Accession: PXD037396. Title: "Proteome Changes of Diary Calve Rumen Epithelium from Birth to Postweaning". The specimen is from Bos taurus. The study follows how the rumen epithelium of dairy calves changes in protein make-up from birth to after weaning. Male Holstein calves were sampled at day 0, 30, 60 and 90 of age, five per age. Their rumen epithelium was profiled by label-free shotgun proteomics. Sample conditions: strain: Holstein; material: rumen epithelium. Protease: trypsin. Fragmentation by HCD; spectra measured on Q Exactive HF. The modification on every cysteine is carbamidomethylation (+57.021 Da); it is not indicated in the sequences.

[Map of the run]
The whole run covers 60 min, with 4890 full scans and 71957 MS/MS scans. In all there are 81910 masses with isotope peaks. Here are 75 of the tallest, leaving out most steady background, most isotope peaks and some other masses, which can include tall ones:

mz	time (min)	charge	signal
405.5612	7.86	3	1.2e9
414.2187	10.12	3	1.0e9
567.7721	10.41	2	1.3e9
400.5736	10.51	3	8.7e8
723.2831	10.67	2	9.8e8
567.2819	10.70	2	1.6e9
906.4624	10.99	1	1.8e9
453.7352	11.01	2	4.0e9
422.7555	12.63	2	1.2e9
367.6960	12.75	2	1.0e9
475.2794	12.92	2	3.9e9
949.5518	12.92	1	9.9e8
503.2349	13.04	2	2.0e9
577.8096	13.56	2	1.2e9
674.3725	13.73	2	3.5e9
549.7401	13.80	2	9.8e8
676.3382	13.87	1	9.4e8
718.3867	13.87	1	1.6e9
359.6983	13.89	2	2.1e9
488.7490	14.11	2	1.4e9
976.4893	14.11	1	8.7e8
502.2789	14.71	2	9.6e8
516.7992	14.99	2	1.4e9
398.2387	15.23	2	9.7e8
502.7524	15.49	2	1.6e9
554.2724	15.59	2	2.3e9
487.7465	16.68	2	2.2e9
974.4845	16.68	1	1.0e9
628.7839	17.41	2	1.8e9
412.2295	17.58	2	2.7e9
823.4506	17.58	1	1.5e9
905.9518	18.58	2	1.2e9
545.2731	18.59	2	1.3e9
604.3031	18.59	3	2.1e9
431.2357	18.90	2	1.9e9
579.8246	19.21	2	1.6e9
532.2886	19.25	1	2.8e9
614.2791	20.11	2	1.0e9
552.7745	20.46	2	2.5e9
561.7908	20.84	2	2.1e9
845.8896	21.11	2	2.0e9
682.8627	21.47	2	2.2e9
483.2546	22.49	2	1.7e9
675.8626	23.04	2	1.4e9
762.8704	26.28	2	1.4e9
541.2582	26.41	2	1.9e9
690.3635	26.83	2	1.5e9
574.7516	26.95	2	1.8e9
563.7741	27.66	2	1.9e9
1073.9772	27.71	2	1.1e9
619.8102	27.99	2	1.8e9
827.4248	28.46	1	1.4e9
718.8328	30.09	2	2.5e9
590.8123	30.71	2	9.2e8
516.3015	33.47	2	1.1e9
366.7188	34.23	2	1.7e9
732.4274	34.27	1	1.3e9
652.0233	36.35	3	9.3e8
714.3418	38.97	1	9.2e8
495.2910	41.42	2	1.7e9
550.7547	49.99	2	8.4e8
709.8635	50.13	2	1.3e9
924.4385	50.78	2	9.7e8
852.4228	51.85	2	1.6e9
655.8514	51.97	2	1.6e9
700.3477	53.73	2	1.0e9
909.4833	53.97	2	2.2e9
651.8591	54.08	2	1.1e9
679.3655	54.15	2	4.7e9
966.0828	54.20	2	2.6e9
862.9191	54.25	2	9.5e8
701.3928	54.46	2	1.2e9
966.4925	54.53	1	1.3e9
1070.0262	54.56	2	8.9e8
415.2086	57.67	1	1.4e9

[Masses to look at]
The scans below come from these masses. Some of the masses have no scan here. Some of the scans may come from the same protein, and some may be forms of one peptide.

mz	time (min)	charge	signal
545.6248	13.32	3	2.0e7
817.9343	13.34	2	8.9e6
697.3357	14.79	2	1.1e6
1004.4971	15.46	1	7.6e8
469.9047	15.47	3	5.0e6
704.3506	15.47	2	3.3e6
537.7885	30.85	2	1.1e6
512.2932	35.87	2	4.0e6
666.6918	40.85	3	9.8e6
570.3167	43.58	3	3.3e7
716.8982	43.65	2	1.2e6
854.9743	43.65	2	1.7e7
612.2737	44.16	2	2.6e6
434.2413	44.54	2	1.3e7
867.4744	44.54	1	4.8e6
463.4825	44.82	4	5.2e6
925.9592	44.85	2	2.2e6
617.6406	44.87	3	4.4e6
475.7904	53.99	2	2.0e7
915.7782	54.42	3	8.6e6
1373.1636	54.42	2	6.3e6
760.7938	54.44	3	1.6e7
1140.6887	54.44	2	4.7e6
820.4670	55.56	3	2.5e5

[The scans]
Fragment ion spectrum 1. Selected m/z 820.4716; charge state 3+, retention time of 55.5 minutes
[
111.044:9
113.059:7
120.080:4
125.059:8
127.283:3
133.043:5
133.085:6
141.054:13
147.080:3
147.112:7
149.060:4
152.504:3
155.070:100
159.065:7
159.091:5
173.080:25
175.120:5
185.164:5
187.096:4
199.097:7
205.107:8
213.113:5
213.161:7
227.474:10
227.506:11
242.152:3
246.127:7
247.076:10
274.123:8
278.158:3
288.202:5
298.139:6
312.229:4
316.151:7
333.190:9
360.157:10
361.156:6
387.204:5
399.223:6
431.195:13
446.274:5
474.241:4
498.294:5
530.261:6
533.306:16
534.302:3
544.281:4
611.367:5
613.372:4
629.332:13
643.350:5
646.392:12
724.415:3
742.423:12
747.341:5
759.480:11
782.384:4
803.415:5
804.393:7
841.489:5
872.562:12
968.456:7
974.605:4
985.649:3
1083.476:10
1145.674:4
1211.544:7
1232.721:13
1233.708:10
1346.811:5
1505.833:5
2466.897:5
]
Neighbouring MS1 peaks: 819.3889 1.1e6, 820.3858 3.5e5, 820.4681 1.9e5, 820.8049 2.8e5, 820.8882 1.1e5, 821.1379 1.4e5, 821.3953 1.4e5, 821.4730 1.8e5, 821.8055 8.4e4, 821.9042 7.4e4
Match: MDLAVVLVLCLSCLLLLSLWK
Est. probability: 90%
Also possible: none in contention
Ion assignments: {"y4": 533.306, "y10": 1232.721, "b6": 629.332, "b4": 431.195, "y7": 872.562, "b7": 742.423, "y5": 646.392, "y6": 759.480, "b3": 360.157, "b2": 247.076, "y2": 333.190, "y1": 147.112, "b5": 530.261, "CLS internal": 361.156, "DLAV internal": 399.223, "y12": 1505.833, "LCL internal": 387.204, "b8": 841.489, "imm. C(cam)": 133.043, "imm. W": 159.091, "y3": 446.274, "y9": 1145.674, "LCLS internal": 474.241, "VVL internal": 312.229, "y8": 985.649, "b7-H2O": 724.415}

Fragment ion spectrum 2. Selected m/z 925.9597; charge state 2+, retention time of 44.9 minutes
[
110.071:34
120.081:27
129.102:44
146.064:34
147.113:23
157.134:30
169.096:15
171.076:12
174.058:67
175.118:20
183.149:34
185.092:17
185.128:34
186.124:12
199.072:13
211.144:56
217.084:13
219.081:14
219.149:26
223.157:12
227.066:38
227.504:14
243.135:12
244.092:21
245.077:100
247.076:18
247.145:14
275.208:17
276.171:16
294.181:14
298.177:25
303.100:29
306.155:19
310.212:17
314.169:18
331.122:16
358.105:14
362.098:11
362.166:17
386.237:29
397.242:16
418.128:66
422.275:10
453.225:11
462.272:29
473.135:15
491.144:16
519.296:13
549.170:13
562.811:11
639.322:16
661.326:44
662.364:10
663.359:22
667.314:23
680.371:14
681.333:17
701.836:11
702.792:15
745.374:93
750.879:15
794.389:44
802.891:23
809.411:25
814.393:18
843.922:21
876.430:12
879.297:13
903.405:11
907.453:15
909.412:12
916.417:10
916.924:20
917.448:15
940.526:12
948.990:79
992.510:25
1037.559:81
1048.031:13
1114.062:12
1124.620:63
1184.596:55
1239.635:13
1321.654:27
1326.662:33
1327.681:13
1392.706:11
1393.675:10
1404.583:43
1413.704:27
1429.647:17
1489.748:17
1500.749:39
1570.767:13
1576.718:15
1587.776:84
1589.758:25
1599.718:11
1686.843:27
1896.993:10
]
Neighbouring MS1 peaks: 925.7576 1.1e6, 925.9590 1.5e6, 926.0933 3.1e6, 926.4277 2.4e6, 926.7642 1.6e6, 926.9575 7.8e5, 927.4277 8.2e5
Match: VFDPAHFLDESGNFKK
Est. probability: 99%
Also possible: none in contention
Ion assignments: {"y13^2": 745.374, "y14-NH3": 1587.776, "y10": 1184.596, "y14-NH3^2": 794.389, "y11^2": 661.326, "y1-H2O": 129.102, "imm. H": 110.071, "y11": 1321.654, "imm. F": 120.081, "a2": 219.149, "y7": 809.411, "y1": 147.113, "y14^2": 802.891, "b6": 667.314, "y6-NH3": 663.359, "PAH internal": 306.155, "b7": 814.393, "y2": 275.208, "b13": 1429.647, "b3": 362.166, "PAHFLD internal": 681.333, "y13": 1489.748, "a6": 639.322, "b14": 1576.718, "precursor-NH3^2": 917.448, "b2": 247.145, "y6": 680.371, "y4-NH3": 519.296, "y15^2": 876.430, "y12": 1392.706, "PAHF internal": 453.225, "y6-H2O": 662.364, "y3": 422.275}

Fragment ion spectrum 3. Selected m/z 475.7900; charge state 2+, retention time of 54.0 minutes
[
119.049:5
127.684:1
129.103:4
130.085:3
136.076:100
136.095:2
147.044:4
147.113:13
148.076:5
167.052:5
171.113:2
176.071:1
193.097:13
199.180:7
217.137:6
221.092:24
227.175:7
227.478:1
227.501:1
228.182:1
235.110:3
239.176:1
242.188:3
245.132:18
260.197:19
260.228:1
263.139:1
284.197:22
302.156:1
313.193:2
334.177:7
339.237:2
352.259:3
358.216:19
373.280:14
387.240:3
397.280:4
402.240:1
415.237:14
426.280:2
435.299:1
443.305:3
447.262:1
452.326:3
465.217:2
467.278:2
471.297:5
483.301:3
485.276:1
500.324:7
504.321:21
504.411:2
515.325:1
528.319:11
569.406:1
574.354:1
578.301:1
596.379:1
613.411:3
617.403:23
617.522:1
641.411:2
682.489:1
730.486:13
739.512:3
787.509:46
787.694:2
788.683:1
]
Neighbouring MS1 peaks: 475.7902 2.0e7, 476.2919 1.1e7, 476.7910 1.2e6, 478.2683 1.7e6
Match: YGLLMLLK
Est. probability: 99%
Also possible: none in contention
Ion assignments: {"imm. Y": 136.076, "y7": 787.509, "b2": 221.092, "y5": 617.403, "GLL internal": 284.197, "y4": 504.321, "LLM internal": 358.216, "y2": 260.197, "LM internal": 245.132, "GLLM internal": 415.237, "y3": 373.280, "y1": 147.113, "y6": 730.486, "a2": 193.097, "b3": 334.177, "LL-CO internal": 199.180, "LL internal": 227.175, "LM-CO internal": 217.137, "LLML internal": 471.297, "y1-H2O": 129.103, "y1-NH3": 130.085, "y2-H2O": 242.188, "GL internal": 171.113, "precursor-NH3^2": 467.278, "b4": 447.262, "b5": 578.301}

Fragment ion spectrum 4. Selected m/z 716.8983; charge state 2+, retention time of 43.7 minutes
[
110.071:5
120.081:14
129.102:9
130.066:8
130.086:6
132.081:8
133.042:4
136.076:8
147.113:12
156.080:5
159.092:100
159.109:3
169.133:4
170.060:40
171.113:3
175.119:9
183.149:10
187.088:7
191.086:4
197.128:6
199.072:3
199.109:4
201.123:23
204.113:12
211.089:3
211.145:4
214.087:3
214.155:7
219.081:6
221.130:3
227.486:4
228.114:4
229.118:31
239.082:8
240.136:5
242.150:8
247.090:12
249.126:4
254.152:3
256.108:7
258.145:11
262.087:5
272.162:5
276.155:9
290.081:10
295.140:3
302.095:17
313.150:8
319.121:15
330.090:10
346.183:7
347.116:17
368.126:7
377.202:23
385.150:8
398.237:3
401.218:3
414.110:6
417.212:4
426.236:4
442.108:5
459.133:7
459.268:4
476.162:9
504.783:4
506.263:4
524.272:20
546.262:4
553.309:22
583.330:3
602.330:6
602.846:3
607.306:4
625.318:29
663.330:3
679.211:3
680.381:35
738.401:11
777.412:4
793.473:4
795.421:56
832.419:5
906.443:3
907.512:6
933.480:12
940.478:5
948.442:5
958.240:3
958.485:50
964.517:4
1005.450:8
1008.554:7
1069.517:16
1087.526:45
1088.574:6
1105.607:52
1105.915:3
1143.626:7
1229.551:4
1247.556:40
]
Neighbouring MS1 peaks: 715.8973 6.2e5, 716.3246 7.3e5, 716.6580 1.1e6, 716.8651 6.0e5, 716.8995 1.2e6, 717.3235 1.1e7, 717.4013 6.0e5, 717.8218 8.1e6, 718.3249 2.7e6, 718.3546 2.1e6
Match: DLVPTNLPHAVTR
Est. probability: 99%
Also possible: none in contention
Ion assignments: {"y10": 1105.607, "y6": 680.381, "b2": 229.118, "a2": 201.123, "y10^2": 553.309, "y1": 175.119, "y9": 1008.554, "y8": 907.512, "y10-NH3": 1088.574, "imm. H": 110.071, "y9^2": 504.783, "y7": 793.473, "y11^2": 602.846, "y5": 583.330}

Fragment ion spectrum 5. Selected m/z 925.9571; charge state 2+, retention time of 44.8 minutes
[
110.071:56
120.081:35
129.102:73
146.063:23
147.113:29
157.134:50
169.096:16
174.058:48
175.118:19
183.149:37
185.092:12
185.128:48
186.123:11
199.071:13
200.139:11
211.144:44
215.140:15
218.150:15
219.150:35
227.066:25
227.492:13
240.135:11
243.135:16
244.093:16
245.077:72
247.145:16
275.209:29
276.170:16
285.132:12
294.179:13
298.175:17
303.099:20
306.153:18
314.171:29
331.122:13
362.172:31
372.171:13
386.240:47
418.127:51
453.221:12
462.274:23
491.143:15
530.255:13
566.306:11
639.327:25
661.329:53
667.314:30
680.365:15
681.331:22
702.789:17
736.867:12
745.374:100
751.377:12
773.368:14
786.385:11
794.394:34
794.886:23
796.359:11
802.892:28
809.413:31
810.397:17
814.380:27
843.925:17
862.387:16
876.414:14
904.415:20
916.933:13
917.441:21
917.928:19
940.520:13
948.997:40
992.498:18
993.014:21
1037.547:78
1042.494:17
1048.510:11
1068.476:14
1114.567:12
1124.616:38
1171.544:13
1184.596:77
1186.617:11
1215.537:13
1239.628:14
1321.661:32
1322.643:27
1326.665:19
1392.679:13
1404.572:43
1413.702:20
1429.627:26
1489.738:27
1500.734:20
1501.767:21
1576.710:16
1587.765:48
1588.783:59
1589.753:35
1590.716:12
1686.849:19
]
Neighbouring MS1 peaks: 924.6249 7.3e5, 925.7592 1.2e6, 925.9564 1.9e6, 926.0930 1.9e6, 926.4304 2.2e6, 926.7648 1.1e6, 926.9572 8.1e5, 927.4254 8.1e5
The same precursor as scan 2 and at about the same time. The peaks in common include that scan's y10, y11, y11^2, y12, y13, y13^2, y14^2 and y15^2.
Match: VFDPAHFLDESGNFKK
Est. probability: 99%
Also possible: none in contention
Ion assignments: {"y13^2": 745.374, "y9": 1037.547, "y10": 1184.596, "y1-H2O": 129.102, "imm. H": 110.071, "y11^2": 661.329, "y14-NH3": 1587.765, "imm. F": 120.081, "a2": 219.150, "y11": 1321.661, "b3": 362.172, "y7": 809.413, "b6": 667.314, "y1": 147.113, "y2": 275.209, "y14^2": 802.892, "y13": 1489.738, "b7": 814.380, "b13": 1429.627, "a6": 639.327, "PAHFLD internal": 681.331, "precursor-NH3^2": 917.441, "PAH internal": 306.153, "b9": 1042.494, "b2": 247.145, "b14": 1576.710, "y6": 680.365, "y15^2": 876.414, "y12": 1392.679, "b5": 530.255, "b10": 1171.544, "y13-NH3^2": 736.867, "PAHF internal": 453.221, "PAHFL internal": 566.306}

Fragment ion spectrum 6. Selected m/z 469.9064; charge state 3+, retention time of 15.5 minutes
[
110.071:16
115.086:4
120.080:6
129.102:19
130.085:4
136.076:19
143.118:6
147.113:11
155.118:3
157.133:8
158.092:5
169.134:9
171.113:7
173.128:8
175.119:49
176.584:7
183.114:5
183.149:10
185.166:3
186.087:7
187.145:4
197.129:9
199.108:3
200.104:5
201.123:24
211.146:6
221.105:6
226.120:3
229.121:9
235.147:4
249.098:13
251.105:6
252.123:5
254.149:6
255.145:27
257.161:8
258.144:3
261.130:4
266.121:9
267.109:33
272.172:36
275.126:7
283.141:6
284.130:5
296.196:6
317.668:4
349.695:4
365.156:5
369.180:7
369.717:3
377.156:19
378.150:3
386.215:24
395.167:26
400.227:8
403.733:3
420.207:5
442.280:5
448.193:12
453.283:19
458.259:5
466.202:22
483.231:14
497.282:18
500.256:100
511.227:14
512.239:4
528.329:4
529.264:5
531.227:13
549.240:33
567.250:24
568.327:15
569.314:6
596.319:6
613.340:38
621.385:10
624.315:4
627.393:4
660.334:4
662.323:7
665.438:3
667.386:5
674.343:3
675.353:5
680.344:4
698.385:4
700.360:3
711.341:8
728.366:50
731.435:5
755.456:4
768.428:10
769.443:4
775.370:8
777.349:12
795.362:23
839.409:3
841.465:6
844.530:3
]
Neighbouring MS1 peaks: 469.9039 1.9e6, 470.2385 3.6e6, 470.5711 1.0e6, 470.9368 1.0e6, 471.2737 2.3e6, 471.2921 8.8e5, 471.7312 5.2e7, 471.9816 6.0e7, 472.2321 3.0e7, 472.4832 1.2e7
Match: EHQATLDINNPR
Est. probability: 99%
Also possible: none in contention
Ion assignments: {"y4": 500.256, "y6": 728.366, "y1": 175.119, "y5": 613.340, "y2": 272.172, "b5-H2O": 549.240, "b2": 267.109, "y2-NH3": 255.145, "b3": 395.167, "b5": 567.250, "y3": 386.215, "b7": 795.362, "b4": 466.202, "b3-H2O": 377.156, "imm. H": 110.071, "y4-NH3": 483.231, "b2-H2O": 249.098, "b7-H2O": 777.349, "b4-H2O": 448.193, "y6-NH3": 711.341, "b6-H2O": 662.323, "b5-H2O^2": 275.126, "y5-NH3": 596.319, "y1-NH3": 158.092, "b5^2": 284.130, "QA internal": 200.104, "b6": 680.344}

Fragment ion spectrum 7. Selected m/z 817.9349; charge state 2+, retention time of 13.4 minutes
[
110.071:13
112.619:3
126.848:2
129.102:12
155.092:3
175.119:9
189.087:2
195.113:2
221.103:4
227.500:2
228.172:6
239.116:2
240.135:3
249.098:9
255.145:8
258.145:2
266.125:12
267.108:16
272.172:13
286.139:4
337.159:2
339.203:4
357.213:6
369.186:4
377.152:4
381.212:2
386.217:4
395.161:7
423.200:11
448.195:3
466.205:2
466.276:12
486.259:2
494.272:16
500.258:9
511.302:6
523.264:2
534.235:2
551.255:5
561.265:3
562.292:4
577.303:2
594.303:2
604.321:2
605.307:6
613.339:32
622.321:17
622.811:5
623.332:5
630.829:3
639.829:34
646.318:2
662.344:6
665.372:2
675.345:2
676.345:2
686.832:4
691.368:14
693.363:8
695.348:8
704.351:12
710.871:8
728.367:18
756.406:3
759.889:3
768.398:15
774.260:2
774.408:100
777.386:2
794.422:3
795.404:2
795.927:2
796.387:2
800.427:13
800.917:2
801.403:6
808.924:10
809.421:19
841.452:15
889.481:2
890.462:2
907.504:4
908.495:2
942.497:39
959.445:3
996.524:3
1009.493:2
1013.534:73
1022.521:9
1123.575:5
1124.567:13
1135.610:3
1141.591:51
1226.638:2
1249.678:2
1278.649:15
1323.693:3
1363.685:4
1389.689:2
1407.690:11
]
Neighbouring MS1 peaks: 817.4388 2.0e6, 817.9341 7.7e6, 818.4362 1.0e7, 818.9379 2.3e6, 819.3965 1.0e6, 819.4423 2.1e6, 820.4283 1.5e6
Against scan 6, this peptide measures about 227.16 Da heavier. Recurring here: scan 6's y1, y2, y3, y4, y5 and y6. Shifted by that mass: that scan's b2 to 494.272 (b4 here), b3 to 622.321 (b5 here), b4 to 693.363 (b6 here), b5 to 794.422 (b7 here), b6 to 907.504 (b8 here).
Match: VKEHQATLDINNPR
Est. probability: 99%
Also possible: none in contention
Ion assignments: {"y9": 1013.534, "y10": 1141.591, "y8": 942.497, "y11^2": 639.829, "y5": 613.339, "precursor-NH3^2": 809.421, "y6": 728.367, "b5": 622.321, "EH internal": 267.108, "b4": 494.272, "y11": 1278.649, "y7": 841.452, "y13^2": 768.398, "y2": 272.172, "y10-NH3": 1124.567, "imm. H": 110.071, "HQ internal": 266.125, "a4": 466.276, "y12^2": 704.351, "y12": 1407.690, "precursor-H2O^2": 808.924, "b9": 1022.521, "EH-H2O internal": 249.098, "y1": 175.119, "y4": 500.258, "y12-H2O^2": 695.348, "y2-NH3": 255.145, "b6": 693.363, "b2": 228.172, "b5-NH3": 605.307, "b3": 357.213, "y10-H2O": 1123.575, "b8": 907.504, "b12": 1363.685, "y3": 386.217, "y10-H2O^2": 562.292, "b3-H2O": 339.203, "y3-NH3": 369.186, "y13-NH3^2": 759.889, "y11-H2O^2": 630.829, "b7": 794.422, "b10": 1135.610, "KE-H2O internal": 240.135, "KE internal": 258.145, "KEHQ internal": 523.264, "b5-H2O": 604.321, "HQA internal": 337.159, "b6-NH3": 676.345, "b8-H2O": 889.481, "b8-NH3": 890.462, "b7-NH3": 777.386, "EHQA internal": 466.205, "a6": 665.372, "y12-H2O": 1389.689, "b6-H2O": 675.345}

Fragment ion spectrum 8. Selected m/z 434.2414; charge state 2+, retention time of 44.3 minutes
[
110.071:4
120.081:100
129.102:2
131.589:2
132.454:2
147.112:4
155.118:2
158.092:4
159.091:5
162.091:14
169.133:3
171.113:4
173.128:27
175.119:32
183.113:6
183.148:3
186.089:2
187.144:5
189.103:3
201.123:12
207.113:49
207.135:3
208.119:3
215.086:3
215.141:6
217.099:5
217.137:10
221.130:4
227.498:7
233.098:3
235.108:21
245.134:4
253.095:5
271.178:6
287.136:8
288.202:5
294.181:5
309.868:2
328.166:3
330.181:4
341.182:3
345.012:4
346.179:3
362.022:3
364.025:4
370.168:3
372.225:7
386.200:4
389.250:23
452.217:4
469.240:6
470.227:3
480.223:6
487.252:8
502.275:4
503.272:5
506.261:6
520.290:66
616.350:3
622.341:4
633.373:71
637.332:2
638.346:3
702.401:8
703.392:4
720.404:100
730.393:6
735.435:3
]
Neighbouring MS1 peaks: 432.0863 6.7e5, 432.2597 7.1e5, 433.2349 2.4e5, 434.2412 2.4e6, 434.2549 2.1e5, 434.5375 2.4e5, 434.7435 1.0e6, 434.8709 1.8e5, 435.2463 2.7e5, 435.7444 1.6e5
Match: FSLMTLR
Est. probability: 99%
Also possible: none in contention
Ion assignments: {"imm. F": 120.081, "y6": 720.404, "y5": 633.373, "y4": 520.290, "a2": 207.113, "y1": 175.119, "SL-CO internal": 173.128, "y3": 389.250, "b2": 235.108, "SL internal": 201.123, "y6-H2O": 702.401, "y3-NH3": 372.225, "y2-NH3": 271.178, "TL internal": 215.141, "SL-H2O internal": 183.113, "b2-H2O": 217.099, "TL-CO internal": 187.144, "y2": 288.202, "b3-H2O": 330.181, "y4-H2O": 502.275, "y1-NH3": 158.092, "y5-NH3": 616.350, "LMT-H2O internal": 328.166, "LMT internal": 346.179}

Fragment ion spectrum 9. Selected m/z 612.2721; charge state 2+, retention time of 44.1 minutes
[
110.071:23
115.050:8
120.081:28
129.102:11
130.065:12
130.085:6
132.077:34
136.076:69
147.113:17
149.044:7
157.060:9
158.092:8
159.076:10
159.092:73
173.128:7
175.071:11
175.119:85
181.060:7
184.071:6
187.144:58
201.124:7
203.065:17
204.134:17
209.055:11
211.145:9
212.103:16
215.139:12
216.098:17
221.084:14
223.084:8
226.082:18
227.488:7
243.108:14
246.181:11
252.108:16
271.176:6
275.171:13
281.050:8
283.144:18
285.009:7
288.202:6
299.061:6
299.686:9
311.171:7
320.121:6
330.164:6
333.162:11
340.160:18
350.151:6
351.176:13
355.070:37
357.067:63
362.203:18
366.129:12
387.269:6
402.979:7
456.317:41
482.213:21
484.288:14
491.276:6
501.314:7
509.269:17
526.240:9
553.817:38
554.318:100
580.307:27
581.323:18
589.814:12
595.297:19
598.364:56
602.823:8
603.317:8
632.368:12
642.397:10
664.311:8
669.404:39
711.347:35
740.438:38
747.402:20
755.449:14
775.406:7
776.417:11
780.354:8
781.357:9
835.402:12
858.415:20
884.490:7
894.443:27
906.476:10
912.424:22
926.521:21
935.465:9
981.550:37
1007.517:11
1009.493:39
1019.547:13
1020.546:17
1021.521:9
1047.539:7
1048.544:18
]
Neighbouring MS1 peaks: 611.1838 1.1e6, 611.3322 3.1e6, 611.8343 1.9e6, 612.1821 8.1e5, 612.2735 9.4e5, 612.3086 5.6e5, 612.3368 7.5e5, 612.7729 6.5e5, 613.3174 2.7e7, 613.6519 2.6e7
Match: SDYFMAFSAGK
Est. probability: 99%
Also possible: none in contention
Ion assignments: {"imm. Y": 136.076, "y7": 711.347, "imm. F": 120.081, "y6": 580.307, "y8": 858.415, "y4": 362.203, "y2": 204.134, "y1": 147.113, "b2": 203.065, "y5": 509.269, "y3": 275.171, "b3": 366.129, "y1-H2O": 129.102, "a2": 175.071, "y1-NH3": 130.085}

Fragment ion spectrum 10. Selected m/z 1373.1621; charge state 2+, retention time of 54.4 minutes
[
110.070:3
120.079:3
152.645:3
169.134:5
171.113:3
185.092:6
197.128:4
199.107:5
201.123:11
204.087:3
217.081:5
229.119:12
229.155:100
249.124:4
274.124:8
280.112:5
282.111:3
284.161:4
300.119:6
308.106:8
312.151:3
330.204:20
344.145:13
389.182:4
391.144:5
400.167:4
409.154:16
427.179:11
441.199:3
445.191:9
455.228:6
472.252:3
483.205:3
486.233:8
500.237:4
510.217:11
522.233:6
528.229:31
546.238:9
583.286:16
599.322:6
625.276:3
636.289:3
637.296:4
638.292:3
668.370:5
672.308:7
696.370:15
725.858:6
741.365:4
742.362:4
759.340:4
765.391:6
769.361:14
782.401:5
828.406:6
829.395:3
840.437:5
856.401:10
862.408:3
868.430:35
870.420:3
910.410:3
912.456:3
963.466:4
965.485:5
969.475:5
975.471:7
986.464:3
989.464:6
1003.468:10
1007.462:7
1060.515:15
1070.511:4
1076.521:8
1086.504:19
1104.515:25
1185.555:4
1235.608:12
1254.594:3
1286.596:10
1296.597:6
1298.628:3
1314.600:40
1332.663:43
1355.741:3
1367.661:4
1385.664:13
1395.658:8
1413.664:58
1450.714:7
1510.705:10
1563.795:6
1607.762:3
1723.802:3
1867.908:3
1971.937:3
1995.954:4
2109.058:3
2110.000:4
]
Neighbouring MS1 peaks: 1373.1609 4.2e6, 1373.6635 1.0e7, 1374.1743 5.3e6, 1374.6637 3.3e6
Match: DLDTTPVSSGFGHVPPPYQLCFTPL
Est. probability: 99%
Also possible: none in contention
Ion assignments: {"y2": 229.155, "b14": 1413.664, "y11": 1332.663, "b13": 1314.600, "b5-H2O": 528.229, "y3": 330.204, "CFT internal": 409.154, "PPPYQ internal": 583.286, "PPPYQL internal": 696.370, "a14": 1385.664, "b3": 344.145, "b2": 229.119, "y10": 1235.608, "b4-H2O": 427.179, "a2": 201.123, "a13": 1286.596, "b15": 1510.705, "b4": 445.191, "b5": 546.238, "LC internal": 274.124, "CF internal": 308.106, "b14-H2O": 1395.658, "PPYQ internal": 486.233, "b19-H2O^2": 989.464, "PPYQL internal": 599.322, "PPPY internal": 455.228, "b13-H2O": 1296.597, "TP internal": 199.107, "DT internal": 217.081, "CF-CO internal": 280.112, "PV-CO internal": 169.134, "CFT-H2O internal": 391.144, "b7": 742.362, "PVS internal": 284.161, "y5": 637.296, "PV internal": 197.128, "b19": 1995.954, "PYQ internal": 389.182, "FT internal": 249.124, "imm. F": 120.079, "b8": 829.395, "b20": 2109.058, "b24-H2O^2": 1298.628, "b16": 1607.762, "b6-H2O": 625.276, "b18": 1867.908, "imm. H": 110.070, "TP-CO internal": 171.113}

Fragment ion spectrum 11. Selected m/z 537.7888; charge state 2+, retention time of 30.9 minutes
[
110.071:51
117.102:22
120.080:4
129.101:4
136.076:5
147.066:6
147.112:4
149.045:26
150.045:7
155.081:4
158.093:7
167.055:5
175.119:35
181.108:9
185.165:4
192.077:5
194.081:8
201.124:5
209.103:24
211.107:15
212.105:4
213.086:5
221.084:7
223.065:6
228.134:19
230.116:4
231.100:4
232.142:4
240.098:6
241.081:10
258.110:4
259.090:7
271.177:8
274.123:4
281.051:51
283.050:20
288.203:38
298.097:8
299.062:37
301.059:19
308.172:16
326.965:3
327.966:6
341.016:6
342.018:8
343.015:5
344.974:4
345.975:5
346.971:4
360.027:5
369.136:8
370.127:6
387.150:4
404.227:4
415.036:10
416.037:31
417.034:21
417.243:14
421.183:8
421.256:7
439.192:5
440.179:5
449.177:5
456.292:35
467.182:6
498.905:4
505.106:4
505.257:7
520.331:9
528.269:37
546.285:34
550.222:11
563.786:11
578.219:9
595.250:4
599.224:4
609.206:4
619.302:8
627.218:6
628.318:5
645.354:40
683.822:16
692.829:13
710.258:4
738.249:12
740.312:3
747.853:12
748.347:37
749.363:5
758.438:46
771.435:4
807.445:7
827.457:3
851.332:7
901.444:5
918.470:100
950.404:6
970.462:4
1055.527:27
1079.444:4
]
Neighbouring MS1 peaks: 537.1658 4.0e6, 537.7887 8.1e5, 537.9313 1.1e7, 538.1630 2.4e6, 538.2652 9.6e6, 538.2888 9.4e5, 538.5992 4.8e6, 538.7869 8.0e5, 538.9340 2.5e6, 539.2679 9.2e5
Match: RCLVEELR
Est. probability: 99%
Also possible: none in contention
Ion assignments: {"y7": 918.470, "y6": 758.438, "y5": 645.354, "y2": 288.203, "y4-H2O": 528.269, "y1": 175.119, "y4": 546.285, "y3": 417.243, "y2-NH3": 271.177, "y1-NH3": 158.093, "y7-NH3": 901.444}

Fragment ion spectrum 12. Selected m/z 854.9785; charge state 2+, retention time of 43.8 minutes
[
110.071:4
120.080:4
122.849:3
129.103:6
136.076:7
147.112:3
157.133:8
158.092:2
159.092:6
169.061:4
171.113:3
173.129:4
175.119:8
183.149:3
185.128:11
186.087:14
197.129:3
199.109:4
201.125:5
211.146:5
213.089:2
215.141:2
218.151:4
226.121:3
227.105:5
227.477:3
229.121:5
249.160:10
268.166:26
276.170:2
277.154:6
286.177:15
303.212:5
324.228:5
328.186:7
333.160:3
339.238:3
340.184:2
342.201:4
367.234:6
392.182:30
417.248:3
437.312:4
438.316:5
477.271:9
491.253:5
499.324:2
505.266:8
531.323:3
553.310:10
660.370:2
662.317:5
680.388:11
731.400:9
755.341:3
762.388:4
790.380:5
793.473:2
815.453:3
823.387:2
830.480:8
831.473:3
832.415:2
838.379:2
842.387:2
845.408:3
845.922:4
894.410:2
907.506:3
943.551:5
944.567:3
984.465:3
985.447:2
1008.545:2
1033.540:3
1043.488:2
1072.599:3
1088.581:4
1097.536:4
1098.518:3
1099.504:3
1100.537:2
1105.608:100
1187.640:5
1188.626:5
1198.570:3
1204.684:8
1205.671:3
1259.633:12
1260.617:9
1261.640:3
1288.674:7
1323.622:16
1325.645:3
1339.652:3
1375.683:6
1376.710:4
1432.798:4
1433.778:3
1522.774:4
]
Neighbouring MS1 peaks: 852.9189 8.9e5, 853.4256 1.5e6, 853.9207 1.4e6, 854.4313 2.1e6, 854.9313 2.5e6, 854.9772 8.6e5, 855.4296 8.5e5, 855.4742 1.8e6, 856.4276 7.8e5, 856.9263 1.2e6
Relative to scan 4, the neutral mass is about 276.16 Da heavier. The two peak together, so the shorter may have broken off the longer in the ion source. The peaks in common include scan 4's y1, y6, y7, y8, y9, y10 and y10^2. Shifted by that mass: that scan's b2 to 505.266 (b4 here).
Match: YIDLVPTNLPHAVTR
Est. probability: 90%
Also possible: none in contention
Ion assignments: {"y10": 1105.608, "b3": 392.182, "y6": 680.388, "y10^2": 553.310, "a2": 249.160, "a4": 477.271, "y11": 1204.684, "b4": 505.266, "y1": 175.119, "imm. Y": 136.076, "DLV internal": 328.186, "b2": 277.154, "y11-NH3": 1187.640, "y13": 1432.798, "IDL internal": 342.201, "imm. H": 110.071, "y10-NH3": 1088.581, "b13": 1433.778, "y8": 907.506, "y7": 793.473, "y2": 276.170, "y1-NH3": 158.092, "y9": 1008.545}

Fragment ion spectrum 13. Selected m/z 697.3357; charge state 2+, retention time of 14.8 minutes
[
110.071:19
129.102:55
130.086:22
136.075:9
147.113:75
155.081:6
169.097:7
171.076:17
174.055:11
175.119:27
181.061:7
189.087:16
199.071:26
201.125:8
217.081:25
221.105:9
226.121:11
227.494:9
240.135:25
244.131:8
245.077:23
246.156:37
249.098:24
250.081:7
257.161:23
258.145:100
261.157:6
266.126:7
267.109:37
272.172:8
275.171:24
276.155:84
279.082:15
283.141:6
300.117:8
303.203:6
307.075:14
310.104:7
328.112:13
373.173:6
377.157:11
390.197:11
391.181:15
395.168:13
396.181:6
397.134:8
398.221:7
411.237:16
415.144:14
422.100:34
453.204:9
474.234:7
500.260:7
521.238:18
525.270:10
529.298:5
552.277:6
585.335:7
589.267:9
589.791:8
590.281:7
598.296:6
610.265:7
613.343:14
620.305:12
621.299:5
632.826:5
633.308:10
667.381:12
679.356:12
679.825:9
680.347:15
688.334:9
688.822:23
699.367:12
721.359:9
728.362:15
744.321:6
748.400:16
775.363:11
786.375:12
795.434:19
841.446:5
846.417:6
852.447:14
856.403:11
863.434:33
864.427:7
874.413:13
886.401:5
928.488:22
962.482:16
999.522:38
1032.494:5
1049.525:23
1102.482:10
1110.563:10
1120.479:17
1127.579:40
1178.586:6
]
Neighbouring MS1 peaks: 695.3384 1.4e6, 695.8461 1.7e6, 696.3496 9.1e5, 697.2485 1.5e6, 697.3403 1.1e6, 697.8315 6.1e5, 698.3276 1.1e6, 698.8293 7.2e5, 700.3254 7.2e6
Match: EHQASLDINNPR
Est. probability: 90%
Also possible: none in contention
Ion assignments: {"y10": 1127.579, "y9": 999.522, "b2": 267.109, "y1": 175.119, "b2-H2O": 249.098, "y8": 928.488, "imm. H": 110.071, "y6": 728.362, "b7^2": 391.181, "y5": 613.343, "b3": 395.168, "b3-H2O": 377.157, "y10-NH3": 1110.563, "precursor-H2O^2": 688.334, "y2": 272.172, "y4": 500.260, "y7": 841.446, "y11^2": 632.826}

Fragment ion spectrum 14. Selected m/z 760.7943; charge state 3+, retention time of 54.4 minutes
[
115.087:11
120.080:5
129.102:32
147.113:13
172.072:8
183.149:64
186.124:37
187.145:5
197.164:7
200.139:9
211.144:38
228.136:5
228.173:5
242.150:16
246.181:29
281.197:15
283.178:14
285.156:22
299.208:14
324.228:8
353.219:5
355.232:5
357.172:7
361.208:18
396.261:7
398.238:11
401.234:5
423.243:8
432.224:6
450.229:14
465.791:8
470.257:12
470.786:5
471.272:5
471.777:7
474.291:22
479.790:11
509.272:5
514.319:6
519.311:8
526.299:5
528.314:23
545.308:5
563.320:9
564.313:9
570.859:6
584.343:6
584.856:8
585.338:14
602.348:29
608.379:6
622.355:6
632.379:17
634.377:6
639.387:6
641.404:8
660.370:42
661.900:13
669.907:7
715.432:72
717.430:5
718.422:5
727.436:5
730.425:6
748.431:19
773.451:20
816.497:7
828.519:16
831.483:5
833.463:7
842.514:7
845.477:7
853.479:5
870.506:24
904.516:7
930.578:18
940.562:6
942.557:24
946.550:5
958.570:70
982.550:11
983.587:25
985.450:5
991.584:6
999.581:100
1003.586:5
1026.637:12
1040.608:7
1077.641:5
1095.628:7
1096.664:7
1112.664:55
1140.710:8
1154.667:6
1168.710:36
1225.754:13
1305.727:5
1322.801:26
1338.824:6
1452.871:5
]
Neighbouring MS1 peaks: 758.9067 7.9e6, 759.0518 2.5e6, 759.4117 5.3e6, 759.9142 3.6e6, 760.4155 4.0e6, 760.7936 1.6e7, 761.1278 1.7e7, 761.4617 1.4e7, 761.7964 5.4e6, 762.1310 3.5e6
Match: GKLPPGPTPLPILGNILQLDVK
Est. probability: 99%
Also possible: none in contention
Ion assignments: {"y9": 999.581, "y6": 715.432, "b10": 958.570, "LP-CO internal": 183.149, "y10": 1112.664, "LP internal": 211.144, "b2": 186.124, "b12": 1168.710, "y1-H2O": 129.102, "y5": 602.348, "y2": 246.181, "y12": 1322.801, "y8": 942.557, "b11^2": 528.314, "y4": 474.291, "LGN internal": 285.156, "b8": 748.431, "y3": 361.208, "a10": 930.578, "y7": 828.519, "LQ internal": 242.150, "b3-H2O": 281.197, "b3": 299.208, "y1": 147.113, "y12^2": 661.900, "y11": 1225.754, "LQLD internal": 470.257, "ILGN internal": 398.238, "b10^2": 479.790, "y9-NH3": 982.550, "PGPTPL internal": 563.320, "a12": 1140.710, "b12^2": 584.856, "b11-H2O^2": 519.311, "LPI internal": 324.228, "b9^2": 423.243, "b13^2": 641.404, "GN internal": 172.072, "y10-NH3": 1095.628, "b9": 845.477, "b4": 396.261, "b14^2": 669.907, "y8^2": 471.777, "b10-H2O": 940.562, "y5-H2O": 584.343, "b14": 1338.824, "y19^2": 991.584, "b8-H2O": 730.425, "PILGNI internal": 608.379, "b10-H2O^2": 470.786, "b15": 1452.871, "b10-NH3^2": 471.272, "b15-NH3^2": 718.422, "ILQ internal": 355.232}

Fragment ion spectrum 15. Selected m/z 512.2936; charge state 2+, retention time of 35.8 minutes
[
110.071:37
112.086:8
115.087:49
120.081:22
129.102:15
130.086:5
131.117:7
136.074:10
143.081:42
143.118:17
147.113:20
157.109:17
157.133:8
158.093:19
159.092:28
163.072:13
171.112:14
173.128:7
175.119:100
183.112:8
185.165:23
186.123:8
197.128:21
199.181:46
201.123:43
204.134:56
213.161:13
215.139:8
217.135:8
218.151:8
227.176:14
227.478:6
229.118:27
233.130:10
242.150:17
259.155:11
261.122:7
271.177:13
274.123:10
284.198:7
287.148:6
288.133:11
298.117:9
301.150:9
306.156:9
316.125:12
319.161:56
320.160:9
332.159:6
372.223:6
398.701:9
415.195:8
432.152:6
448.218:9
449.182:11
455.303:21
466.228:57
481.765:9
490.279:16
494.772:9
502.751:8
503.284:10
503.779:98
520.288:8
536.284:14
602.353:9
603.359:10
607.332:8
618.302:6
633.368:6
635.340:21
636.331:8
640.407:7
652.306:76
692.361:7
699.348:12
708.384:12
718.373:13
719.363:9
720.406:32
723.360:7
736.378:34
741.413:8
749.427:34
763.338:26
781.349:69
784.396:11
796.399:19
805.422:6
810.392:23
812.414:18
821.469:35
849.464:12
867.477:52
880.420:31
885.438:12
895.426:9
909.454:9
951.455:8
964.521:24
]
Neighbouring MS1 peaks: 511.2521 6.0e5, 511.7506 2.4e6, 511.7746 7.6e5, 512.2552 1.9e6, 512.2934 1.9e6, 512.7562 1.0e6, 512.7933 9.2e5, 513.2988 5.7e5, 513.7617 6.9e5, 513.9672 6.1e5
Relative to scan 8, this peptide measures about 156.10 Da heavier. Shared peaks include that scan's y1, y4, y5 and y6.
Match: RFSLMTLR
Est. probability: 99%
Also possible: none in contention
Ion assignments: {"y1": 175.119, "precursor-NH3^2": 503.779, "y7": 867.477, "a7": 821.469, "b6": 736.378, "y6": 720.406, "imm. F": 120.081, "b5": 635.340, "y1-NH3": 158.093, "y1-H2O": 157.109, "b6-H2O": 718.373, "y2-NH3": 271.177, "b7": 849.464, "a6": 708.384, "precursor-H2O^2": 503.284, "b6-NH3": 719.363, "imm. R-NH3": 112.086, "y4": 520.288, "b5-NH3": 618.302, "y3-NH3": 372.223, "y5": 633.368, "b2-NH3": 287.148}

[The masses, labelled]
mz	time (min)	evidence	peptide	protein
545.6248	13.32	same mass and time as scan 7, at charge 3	VKEHQATLDINNPR	CYP2C90
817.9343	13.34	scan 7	VKEHQATLDINNPR	CYP2C90
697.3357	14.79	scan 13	EHQASLDINNPR	a variant or close relative of CYP2C90
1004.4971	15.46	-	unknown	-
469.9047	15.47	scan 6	EHQATLDINNPR	CYP2C90
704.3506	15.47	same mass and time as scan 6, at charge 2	EHQATLDINNPR	CYP2C90
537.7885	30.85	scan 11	RCLVEELR	a variant or close relative of CYP2C90
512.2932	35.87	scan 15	RFSLMTLR	CYP2C90
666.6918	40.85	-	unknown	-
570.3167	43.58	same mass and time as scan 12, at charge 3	YIDLVPTNLPHAVTR	CYP2C90
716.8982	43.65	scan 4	DLVPTNLPHAVTR	CYP2C90
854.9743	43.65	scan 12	YIDLVPTNLPHAVTR	CYP2C90
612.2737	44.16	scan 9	SDYFMAFSAGK	CYP2C90
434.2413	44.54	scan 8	FSLMTLR	CYP2C90
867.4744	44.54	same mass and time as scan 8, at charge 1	FSLMTLR	CYP2C90
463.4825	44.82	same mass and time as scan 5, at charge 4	VFDPAHFLDESGNFKK	CYP2C90
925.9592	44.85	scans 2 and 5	VFDPAHFLDESGNFKK	CYP2C90
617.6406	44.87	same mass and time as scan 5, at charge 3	VFDPAHFLDESGNFKK	CYP2C90
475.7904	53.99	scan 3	YGLLMLLK	CYP2C90
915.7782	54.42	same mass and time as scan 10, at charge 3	DLDTTPVSSGFGHVPPPYQLCFTPL	CYP2C90
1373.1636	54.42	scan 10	DLDTTPVSSGFGHVPPPYQLCFTPL	CYP2C90
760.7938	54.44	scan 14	GKLPPGPTPLPILGNILQLDVK	CYP2C90
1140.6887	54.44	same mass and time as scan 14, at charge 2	GKLPPGPTPLPILGNILQLDVK	CYP2C90
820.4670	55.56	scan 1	MDLAVVLVLCLSCLLLLSLWK	CYP2C90

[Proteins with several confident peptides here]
- Scans 1, 2, 3, 4, 5, 6, 7, 8, 9, 10, 11, 12, 13, 14 and 15: 14 peptides of unspecific monooxygenase (CYP2C90, A0AAA9TR99) or of its close relatives.